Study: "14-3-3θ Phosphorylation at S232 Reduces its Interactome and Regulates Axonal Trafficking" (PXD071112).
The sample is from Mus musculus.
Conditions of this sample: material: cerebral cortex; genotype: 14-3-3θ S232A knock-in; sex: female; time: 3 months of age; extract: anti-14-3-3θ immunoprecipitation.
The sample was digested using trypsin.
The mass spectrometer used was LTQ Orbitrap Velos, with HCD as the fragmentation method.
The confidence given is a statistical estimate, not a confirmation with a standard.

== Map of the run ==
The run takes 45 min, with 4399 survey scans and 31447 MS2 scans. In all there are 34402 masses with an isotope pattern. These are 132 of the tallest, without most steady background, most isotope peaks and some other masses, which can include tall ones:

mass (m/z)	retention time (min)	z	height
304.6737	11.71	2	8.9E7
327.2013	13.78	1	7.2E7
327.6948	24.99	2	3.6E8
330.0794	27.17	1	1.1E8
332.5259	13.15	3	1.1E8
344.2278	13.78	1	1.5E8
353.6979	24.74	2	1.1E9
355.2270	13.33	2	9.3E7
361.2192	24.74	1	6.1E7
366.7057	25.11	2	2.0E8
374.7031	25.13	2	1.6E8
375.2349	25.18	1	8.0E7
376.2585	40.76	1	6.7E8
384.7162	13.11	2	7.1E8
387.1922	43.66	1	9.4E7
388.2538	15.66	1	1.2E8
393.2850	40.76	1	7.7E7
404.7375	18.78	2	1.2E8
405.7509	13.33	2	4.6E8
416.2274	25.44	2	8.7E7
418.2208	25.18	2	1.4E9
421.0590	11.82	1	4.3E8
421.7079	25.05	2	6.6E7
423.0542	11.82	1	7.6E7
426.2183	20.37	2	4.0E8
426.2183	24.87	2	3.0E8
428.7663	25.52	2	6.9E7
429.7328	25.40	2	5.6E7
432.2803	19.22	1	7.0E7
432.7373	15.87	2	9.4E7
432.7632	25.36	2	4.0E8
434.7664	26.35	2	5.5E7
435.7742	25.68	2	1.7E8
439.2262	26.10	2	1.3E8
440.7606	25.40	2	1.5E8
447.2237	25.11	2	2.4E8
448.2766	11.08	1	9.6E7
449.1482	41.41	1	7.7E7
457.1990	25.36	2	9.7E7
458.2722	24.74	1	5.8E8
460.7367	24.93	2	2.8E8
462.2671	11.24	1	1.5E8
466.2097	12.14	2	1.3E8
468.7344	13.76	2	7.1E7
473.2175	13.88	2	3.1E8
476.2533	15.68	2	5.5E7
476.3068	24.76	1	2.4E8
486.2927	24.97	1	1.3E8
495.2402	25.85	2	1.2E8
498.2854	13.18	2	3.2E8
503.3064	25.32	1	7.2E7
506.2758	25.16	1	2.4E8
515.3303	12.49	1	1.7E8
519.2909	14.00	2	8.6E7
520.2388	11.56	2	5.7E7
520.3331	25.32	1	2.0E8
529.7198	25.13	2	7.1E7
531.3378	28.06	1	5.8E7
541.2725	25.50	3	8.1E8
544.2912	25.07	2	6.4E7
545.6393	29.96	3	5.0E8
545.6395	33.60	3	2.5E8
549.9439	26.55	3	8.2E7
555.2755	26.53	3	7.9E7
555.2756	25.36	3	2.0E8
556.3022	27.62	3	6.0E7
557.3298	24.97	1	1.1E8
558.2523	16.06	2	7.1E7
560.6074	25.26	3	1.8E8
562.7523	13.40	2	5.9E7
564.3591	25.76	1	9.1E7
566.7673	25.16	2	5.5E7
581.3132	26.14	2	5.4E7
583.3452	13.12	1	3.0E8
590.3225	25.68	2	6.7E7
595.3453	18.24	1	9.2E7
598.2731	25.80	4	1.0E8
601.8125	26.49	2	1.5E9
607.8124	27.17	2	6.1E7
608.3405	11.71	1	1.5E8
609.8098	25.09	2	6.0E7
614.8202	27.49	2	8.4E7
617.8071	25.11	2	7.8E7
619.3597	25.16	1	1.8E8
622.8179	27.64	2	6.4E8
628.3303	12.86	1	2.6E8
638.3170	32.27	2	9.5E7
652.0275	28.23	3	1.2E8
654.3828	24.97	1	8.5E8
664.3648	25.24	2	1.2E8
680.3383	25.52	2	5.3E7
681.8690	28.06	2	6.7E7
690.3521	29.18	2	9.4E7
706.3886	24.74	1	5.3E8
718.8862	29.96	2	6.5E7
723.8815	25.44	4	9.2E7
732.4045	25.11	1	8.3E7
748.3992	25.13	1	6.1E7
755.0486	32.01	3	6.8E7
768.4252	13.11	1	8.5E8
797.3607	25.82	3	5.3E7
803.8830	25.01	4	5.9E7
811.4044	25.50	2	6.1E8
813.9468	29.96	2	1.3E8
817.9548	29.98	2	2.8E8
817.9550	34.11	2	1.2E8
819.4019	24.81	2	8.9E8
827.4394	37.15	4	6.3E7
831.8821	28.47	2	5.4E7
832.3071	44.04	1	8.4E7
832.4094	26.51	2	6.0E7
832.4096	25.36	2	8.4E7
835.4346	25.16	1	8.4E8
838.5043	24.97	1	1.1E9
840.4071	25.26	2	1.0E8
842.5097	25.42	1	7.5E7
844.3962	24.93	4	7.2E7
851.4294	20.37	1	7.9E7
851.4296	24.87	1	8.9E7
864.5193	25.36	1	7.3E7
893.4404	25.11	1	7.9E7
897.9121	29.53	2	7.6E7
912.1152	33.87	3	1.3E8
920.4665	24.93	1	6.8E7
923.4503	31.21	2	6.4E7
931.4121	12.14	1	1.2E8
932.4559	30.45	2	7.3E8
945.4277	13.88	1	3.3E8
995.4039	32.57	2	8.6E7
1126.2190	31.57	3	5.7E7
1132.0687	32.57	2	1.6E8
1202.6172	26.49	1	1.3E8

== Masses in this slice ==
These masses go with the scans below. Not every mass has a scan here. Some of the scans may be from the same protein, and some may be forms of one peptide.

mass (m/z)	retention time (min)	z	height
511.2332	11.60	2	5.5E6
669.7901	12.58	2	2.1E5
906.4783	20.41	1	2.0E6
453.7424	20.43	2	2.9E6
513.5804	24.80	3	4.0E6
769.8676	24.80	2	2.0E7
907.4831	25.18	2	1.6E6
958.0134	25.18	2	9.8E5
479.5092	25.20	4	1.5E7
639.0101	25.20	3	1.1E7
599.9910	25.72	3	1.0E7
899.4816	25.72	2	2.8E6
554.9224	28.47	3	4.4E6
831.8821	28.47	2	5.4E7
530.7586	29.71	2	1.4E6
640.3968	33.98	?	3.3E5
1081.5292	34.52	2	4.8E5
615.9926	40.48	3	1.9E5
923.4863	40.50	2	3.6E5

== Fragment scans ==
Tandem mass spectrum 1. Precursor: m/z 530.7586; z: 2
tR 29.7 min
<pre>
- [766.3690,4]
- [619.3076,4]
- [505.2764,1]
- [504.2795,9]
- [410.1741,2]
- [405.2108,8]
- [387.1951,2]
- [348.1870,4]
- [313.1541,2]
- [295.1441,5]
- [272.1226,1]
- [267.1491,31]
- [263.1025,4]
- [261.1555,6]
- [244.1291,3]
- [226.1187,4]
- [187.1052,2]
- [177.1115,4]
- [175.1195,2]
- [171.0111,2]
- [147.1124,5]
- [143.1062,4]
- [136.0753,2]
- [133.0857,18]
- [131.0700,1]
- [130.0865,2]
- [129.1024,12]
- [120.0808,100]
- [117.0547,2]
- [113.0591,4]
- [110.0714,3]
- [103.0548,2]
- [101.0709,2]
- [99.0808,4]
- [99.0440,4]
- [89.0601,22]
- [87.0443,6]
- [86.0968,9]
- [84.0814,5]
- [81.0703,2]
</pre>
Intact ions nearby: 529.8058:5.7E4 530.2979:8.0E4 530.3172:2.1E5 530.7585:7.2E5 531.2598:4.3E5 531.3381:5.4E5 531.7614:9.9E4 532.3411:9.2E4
Peak annotations:
y1+ +K: 147.1124
y2+ +N: 261.1555
y3+ +S: 348.1870
y4+ +G: 405.2108
y5+ +V: 504.2795
y6+ +D: 619.3076
y7+ +F: 766.3690
b2+ +FF: 295.1441
y1-H2O+: 129.1024
y1-NH3+: 130.0865
y2-NH3+: 244.1291
y4-H2O+: 387.1951
a2+: 267.1491
internal FD: 263.1025
internal DVG: 272.1226
internal FFD: 410.1741
immonium K-NH3: 84.0814
immonium F: 120.0808
Ranked matches: {"FFFDVGSNK": "99%"}
Protein: Transcriptional activator protein Pur-alpha (Pura, P42669)

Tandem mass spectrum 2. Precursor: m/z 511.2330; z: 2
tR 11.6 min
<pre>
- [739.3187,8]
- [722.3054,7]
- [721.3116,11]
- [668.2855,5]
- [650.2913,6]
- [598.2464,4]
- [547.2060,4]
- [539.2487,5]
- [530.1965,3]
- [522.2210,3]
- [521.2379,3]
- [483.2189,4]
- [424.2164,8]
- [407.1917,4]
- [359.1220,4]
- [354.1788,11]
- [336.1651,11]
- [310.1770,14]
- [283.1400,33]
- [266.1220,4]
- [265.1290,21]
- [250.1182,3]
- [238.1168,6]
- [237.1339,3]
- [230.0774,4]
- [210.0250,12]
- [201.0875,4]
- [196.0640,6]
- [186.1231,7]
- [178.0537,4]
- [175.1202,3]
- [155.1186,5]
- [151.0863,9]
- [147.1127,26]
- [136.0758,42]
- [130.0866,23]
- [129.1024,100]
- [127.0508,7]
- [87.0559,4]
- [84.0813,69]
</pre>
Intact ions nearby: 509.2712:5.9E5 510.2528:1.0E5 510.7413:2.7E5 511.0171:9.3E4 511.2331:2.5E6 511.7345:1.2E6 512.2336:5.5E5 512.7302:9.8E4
Peak annotations: none
Ranked matches: unassigned

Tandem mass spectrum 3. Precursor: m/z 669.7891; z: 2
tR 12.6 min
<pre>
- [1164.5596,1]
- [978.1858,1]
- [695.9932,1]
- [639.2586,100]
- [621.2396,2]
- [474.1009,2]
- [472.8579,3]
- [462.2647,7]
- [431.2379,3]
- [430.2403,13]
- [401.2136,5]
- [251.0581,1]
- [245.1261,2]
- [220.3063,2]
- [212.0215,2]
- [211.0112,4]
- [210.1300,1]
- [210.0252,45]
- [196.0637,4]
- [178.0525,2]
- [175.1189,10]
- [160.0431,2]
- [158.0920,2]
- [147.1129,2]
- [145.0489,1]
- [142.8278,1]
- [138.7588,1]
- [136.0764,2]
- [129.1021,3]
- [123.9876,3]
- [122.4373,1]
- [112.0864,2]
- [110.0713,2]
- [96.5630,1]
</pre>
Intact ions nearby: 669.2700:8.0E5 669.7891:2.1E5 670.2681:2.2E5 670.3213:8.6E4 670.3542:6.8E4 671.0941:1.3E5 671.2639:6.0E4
Peak annotations: none
Ranked matches: unidentified

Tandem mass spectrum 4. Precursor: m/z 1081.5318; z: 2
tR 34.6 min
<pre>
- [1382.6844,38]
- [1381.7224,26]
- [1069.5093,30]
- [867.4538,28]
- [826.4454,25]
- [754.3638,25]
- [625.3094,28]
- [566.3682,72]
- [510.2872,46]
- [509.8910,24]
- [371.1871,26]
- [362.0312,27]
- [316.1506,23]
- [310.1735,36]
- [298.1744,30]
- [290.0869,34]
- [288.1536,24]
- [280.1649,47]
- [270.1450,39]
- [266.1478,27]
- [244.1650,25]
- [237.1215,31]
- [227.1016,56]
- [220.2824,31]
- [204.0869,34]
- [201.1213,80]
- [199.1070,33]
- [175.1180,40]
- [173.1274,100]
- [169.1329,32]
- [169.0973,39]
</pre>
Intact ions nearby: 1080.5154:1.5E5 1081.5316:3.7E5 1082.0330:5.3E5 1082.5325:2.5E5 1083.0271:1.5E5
Peak annotations:
y2+ +YK: 310.1735
y4+ +SL: 510.2872
y5+ +D: 625.3094
y6+ +E: 754.3638
y7+ +L: 867.4538
y9+ +SD: 1069.5093
b2+ +SL: 201.1213
b3+ +S: 288.1536
b3-H2O+: 270.1450
b4-H2O+: 371.1871
a2+: 173.1274
internal SDL: 316.1506
Ranked matches: {"SLSTYSAAALQSDLEDSLYK": "90%"}
Protein: SRC kinase signaling inhibitor 1 (Srcin1, A0A571BDG0)

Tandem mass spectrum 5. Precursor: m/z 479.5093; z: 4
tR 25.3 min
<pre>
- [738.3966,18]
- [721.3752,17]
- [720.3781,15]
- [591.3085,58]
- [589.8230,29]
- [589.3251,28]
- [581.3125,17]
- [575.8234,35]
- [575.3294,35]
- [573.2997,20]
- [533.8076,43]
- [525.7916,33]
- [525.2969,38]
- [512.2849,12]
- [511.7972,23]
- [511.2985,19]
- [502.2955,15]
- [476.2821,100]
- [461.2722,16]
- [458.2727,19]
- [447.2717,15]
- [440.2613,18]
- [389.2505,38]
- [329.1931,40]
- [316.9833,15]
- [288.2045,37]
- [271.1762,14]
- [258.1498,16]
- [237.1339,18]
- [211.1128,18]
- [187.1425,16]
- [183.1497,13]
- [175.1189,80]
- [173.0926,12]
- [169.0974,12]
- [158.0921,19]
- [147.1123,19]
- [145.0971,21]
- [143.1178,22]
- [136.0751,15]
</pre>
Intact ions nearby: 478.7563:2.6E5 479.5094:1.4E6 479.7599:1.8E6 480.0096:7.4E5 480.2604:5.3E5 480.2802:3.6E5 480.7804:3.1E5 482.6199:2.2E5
Peak annotations:
y1+ +R: 175.1189
y2+ +I: 288.2045
y3+ +T: 389.2505
y4+ +S: 476.2821
y5+ +N[Deamidated]: 591.3085
b2+ +TA: 173.0926
b3+ +R: 329.1931
b8++: 461.2722
b9++ +Q: 525.2969
b10++ +Q: 589.3251
b12++ +FN[Deamidated]: 720.3781
y1-NH3+: 158.0921
y2-NH3+: 271.1762
y4-H2O+: 458.2727
y5-H2O+: 573.2997
a2+: 145.0971
b10++ 13C: 589.8230
Ranked matches: {"TARPPLREQQFN[Deamidated]STIR": "98%"}

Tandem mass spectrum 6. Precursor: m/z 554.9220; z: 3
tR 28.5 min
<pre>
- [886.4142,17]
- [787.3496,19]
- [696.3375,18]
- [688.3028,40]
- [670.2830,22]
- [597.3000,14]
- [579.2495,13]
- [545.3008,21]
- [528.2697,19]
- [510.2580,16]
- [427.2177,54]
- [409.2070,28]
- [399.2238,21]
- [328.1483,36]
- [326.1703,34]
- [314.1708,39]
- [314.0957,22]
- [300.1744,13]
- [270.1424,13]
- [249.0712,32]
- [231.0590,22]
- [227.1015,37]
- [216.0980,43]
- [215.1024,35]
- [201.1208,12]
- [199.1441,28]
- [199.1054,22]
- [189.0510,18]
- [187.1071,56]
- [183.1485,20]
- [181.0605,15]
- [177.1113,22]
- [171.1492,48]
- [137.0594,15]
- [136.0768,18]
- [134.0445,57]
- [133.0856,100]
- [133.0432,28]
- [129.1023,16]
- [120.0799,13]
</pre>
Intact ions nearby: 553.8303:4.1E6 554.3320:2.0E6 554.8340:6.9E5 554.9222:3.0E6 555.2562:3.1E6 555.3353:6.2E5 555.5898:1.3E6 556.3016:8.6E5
Peak annotations:
y1+ +D: 134.0445
y2+ +D: 249.0712
b2+ +TP: 199.1054
b3+ +E: 328.1483
b4+ +V: 427.2177
b5+ +T: 528.2697
b6+ +C[Carbamidomethyl]: 688.3028
y2-H2O+: 231.0590
b4-H2O+: 409.2070
b5-H2O+: 510.2580
b6-H2O+: 670.2830
a4+: 399.2238
internal VVD: 314.1708
internal PEV: 326.1703
immonium C(cam): 133.0432
Ranked matches: {"TPEVTC[Carbamidomethyl]VVVDVSQDD": "99%"}

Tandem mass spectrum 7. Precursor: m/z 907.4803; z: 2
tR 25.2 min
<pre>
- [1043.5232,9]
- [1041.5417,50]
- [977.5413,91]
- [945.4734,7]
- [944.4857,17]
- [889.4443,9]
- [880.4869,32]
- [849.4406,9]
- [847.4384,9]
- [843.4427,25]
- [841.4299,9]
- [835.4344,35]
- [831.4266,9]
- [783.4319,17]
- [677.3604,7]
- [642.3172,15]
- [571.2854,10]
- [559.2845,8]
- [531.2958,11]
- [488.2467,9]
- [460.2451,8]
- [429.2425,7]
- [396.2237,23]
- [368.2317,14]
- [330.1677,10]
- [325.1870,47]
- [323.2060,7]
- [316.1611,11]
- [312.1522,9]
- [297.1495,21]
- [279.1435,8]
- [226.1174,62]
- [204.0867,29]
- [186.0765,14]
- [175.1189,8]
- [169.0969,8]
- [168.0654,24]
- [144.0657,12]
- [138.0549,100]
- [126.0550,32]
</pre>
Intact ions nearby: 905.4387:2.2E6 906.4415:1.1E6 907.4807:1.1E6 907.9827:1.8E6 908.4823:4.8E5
Peak annotations:
y7+: 847.4384
y8+ +P: 944.4857
y9+ +P: 1041.5417
b2+ +AP: 169.0969
b4+ +QV: 396.2237
b5+ +Y: 559.2845
y4-CH4SO+: 429.2425
y7-CH4SO+: 783.4319
y8-CH4SO+: 880.4869
y9-CH4SO+: 977.5413
b3-H2O+: 279.1435
b6-H2O+: 642.3172
a4+: 368.2317
a5+: 531.2958
Ranked matches: {"APQVYTIPPPKEQM[Oxidation]AK": "40%"}
Protein: Ig gamma-1 chain C region, membrane-bound form (Ighg1, P01869), if the peptide is right

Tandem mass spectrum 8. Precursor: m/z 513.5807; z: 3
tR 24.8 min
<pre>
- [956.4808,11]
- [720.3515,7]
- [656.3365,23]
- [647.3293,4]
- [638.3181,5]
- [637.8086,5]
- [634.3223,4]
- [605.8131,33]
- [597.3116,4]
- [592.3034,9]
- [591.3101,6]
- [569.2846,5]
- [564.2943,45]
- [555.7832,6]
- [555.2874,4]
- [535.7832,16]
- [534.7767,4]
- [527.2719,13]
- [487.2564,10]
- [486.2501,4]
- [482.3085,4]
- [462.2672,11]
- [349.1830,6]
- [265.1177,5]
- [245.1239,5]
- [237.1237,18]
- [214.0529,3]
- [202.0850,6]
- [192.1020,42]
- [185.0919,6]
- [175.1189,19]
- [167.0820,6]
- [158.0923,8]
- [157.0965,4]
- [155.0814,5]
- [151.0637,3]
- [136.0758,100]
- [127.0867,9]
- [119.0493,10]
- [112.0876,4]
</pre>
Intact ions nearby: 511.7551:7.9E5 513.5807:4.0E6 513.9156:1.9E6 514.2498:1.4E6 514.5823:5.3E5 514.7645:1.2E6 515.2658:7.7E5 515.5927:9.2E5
Peak annotations:
y1+ +R: 175.1189
y3+ +SS: 349.1830
y4+ +L: 462.2672
y5+ +E: 591.3101
y6+ +E: 720.3515
y8++ +PR: 487.2564
y9++ +P: 535.7832
y10++ +G: 564.2943
y11++ +M[Oxidation]: 637.8086
b2+ +YT: 265.1177
y1-NH3+: 158.0923
y2-NH3+: 245.1239
y8-NH3+: 956.4808
y9-NH3++: 527.2719
y10-H2O++: 555.2874
y10-NH3++: 555.7832
y11-CH4SO++: 605.8131
a2+: 237.1237
internal GP-CO: 127.0867
internal GP: 155.0814
immonium R-NH3: 112.0876
immonium Y: 136.0758
Ranked matches: {"YTM[Oxidation]GPPREELSSR": "99%"}

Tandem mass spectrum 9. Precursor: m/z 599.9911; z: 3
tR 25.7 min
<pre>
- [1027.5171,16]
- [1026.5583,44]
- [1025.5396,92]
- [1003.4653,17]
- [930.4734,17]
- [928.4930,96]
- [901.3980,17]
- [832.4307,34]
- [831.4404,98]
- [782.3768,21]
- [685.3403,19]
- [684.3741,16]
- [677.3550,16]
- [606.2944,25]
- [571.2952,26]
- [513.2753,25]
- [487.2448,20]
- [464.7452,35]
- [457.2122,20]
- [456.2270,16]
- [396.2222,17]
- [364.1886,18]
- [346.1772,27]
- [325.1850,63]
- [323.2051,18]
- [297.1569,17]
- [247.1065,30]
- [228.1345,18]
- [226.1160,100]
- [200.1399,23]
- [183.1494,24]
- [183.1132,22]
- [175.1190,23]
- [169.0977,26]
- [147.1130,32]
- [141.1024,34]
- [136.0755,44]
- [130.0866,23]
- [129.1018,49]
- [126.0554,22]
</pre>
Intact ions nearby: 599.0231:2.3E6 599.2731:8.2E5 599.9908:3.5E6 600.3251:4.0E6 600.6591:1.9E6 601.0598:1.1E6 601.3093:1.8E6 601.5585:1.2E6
Peak annotations:
y1+ +K: 147.1130
y5+: 606.2944
y7+ +PK: 831.4404
y8+ +P: 928.4930
y8++: 464.7452
y9+ +P: 1025.5396
y9++: 513.2753
b2+ +AP: 169.0977
b3+ +Q: 297.1569
b4+ +V: 396.2222
y1-H2O+: 129.1018
y1-NH3+: 130.0866
y2-H2O+: 200.1399
a2+: 141.1024
internal QV: 228.1345
internal PQV: 325.1850
internal VYT-H2O: 346.1772
internal VYT: 364.1886
immonium Y: 136.0755
Ranked matches: {"APQVYTIPPPKEQMAK": "99%"}
Protein: Ig gamma-1 chain C region, membrane-bound form (Ighg1, P01869)

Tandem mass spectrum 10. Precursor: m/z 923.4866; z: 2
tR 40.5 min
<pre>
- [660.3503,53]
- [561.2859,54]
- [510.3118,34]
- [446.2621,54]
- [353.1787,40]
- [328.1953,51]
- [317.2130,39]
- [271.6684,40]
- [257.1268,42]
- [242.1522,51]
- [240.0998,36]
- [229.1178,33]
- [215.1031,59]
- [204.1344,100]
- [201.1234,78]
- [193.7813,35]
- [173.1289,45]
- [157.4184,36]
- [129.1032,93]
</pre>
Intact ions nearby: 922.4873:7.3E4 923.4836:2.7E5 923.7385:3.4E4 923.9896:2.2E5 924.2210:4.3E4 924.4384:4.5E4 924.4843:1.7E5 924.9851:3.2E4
Peak annotations:
y2+ +GK: 204.1344
y3+ +L: 317.2130
y4+ +E: 446.2621
y5+ +D: 561.2859
y6+ +V: 660.3503
b2+ +VD: 215.1031
y1-H2O+: 129.1032
Ranked matches: {"VDLQQQIM[Oxidation]TIVDELGK": "90%"}
Protein: Alpha-tubulin N-acetyltransferase 1 (Atat1, Q8K341)

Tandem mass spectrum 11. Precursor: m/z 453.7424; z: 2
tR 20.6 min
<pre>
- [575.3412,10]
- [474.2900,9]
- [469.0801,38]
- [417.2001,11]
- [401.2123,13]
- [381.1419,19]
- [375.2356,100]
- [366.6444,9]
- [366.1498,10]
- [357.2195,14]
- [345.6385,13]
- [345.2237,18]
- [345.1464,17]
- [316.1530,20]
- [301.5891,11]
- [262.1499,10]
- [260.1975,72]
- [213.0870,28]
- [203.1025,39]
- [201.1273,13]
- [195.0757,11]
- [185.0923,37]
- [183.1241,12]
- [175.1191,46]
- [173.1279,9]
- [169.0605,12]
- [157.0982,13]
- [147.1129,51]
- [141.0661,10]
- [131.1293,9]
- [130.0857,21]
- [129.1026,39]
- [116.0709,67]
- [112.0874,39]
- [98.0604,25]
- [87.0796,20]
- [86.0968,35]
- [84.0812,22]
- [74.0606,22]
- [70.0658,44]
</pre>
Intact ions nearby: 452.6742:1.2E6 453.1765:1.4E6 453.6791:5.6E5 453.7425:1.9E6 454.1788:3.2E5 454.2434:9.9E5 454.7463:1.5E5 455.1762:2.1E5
Peak annotations:
y1+ +K: 147.1129
y2+ +L: 260.1975
y4+ +VD: 474.2900
y5+ +T: 575.3412
y1-H2O+: 129.1026
y1-NH3+: 130.0857
y3-H2O+: 357.2195
b2-H2O+: 213.0870
a1+: 116.0709
a2+: 203.1025
internal TVD: 316.1530
internal TTVD: 417.2001
immonium T: 74.0606
immonium K-NH3: 84.0812
immonium L/I: 86.0968
Ranked matches: {"[Acetyl]-TSTTVDLK": "90%"}

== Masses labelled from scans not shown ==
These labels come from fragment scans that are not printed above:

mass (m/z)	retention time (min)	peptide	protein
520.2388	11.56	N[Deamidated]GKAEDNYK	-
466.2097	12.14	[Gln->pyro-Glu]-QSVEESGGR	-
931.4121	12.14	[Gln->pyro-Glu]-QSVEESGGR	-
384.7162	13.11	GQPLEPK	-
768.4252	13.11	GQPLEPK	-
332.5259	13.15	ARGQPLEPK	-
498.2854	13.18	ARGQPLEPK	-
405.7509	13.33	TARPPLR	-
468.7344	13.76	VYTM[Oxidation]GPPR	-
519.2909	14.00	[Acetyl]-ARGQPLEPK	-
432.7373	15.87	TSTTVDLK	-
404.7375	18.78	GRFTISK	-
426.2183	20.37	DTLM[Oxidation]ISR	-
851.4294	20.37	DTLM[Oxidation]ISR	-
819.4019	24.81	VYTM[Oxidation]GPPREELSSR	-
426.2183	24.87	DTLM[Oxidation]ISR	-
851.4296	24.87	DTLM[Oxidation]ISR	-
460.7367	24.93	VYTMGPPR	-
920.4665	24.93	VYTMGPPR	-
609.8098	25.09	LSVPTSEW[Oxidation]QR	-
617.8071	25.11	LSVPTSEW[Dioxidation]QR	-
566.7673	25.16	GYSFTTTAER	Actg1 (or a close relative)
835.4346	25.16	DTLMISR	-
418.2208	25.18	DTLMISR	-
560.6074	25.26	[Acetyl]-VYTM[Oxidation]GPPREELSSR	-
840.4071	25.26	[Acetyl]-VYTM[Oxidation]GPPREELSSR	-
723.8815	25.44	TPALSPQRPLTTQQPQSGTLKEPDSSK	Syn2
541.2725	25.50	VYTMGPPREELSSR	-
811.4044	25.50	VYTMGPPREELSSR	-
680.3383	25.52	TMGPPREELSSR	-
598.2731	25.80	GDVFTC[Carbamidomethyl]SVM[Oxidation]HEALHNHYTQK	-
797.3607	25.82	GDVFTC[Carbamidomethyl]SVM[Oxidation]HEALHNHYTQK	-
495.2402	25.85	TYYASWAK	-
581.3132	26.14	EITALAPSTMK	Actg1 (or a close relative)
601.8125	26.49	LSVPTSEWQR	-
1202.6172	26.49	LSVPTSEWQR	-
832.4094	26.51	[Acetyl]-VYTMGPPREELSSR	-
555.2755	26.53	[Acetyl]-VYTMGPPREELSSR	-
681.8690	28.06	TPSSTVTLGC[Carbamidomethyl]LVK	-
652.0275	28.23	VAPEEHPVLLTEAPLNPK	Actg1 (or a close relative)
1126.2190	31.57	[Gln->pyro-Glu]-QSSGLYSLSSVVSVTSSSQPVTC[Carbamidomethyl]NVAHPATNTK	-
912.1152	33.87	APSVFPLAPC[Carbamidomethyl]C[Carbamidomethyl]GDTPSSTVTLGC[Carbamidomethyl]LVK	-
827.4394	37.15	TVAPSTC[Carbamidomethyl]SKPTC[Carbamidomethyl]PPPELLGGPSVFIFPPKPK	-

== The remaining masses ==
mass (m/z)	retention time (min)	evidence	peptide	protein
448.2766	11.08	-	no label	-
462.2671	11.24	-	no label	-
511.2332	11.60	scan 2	no label	-
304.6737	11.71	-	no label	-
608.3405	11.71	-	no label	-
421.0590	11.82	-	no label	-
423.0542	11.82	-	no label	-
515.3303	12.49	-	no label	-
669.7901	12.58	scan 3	no label	-
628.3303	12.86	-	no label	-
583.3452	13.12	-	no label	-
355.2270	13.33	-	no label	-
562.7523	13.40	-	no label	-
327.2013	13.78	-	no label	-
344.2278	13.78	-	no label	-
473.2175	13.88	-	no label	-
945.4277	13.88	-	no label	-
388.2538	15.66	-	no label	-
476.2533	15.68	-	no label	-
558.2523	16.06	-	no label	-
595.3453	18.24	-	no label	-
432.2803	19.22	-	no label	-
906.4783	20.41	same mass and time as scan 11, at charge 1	[Acetyl]-TSTTVDLK	-
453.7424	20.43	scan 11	[Acetyl]-TSTTVDLK	-
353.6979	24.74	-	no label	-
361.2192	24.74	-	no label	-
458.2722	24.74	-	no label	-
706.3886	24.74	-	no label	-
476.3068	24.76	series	likely a PEG-type polymer or detergent, in a series with steps of C2H4O	-
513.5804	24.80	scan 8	YTM[Oxidation]GPPREELSSR	-
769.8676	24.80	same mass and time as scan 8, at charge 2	YTM[Oxidation]GPPREELSSR	-
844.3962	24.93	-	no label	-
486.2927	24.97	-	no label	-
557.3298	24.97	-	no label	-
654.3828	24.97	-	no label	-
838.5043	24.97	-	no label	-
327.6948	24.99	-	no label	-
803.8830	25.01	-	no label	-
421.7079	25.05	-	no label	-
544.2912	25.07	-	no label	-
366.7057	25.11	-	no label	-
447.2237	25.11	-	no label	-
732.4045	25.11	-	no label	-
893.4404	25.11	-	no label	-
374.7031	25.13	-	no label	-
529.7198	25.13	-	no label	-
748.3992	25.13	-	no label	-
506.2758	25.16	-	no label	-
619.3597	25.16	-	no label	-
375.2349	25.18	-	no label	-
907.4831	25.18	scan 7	APQVYTIPPPKEQM[Oxidation]AK (only a guess)	Ighg1, if the peptide is right
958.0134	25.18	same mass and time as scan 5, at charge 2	TARPPLREQQFN[Deamidated]STIR	-
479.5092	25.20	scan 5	TARPPLREQQFN[Deamidated]STIR	-
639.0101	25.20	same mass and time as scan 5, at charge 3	TARPPLREQQFN[Deamidated]STIR	-
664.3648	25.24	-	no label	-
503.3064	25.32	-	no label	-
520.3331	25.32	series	likely a PEG-type polymer or detergent, in a series with steps of C2H4O	-
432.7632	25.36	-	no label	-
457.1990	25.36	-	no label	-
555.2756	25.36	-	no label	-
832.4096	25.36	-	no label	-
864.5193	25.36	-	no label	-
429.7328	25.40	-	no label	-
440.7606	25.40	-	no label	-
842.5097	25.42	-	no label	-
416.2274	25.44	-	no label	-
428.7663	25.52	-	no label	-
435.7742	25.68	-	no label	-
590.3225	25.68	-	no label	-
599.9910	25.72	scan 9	APQVYTIPPPKEQMAK	Ighg1
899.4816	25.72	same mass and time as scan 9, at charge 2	APQVYTIPPPKEQMAK	Ighg1
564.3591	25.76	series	likely a PEG-type polymer or detergent, in a series with steps of C2H4O	-
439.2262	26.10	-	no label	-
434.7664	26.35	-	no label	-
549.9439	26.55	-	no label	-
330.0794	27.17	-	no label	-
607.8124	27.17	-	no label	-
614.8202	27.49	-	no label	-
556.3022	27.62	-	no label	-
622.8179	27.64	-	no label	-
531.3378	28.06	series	likely a PEG-type polymer or detergent, in a series with steps of C2H4O	-
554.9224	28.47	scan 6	TPEVTC[Carbamidomethyl]VVVDVSQDD	-
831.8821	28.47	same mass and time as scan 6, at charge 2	TPEVTC[Carbamidomethyl]VVVDVSQDD	-
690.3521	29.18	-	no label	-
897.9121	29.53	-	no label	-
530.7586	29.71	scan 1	FFFDVGSNK	Pura
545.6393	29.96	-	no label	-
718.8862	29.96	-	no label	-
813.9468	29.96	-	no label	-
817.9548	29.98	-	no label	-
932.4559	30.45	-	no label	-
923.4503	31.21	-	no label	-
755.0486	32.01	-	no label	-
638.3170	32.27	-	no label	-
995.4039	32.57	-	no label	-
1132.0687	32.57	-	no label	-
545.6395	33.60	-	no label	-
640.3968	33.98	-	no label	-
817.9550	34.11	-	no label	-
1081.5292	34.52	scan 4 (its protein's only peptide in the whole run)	SLSTYSAAALQSDLEDSLYK	Srcin1 (rests on one peptide)
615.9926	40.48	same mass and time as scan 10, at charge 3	VDLQQQIM[Oxidation]TIVDELGK	Atat1
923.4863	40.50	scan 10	VDLQQQIM[Oxidation]TIVDELGK	Atat1
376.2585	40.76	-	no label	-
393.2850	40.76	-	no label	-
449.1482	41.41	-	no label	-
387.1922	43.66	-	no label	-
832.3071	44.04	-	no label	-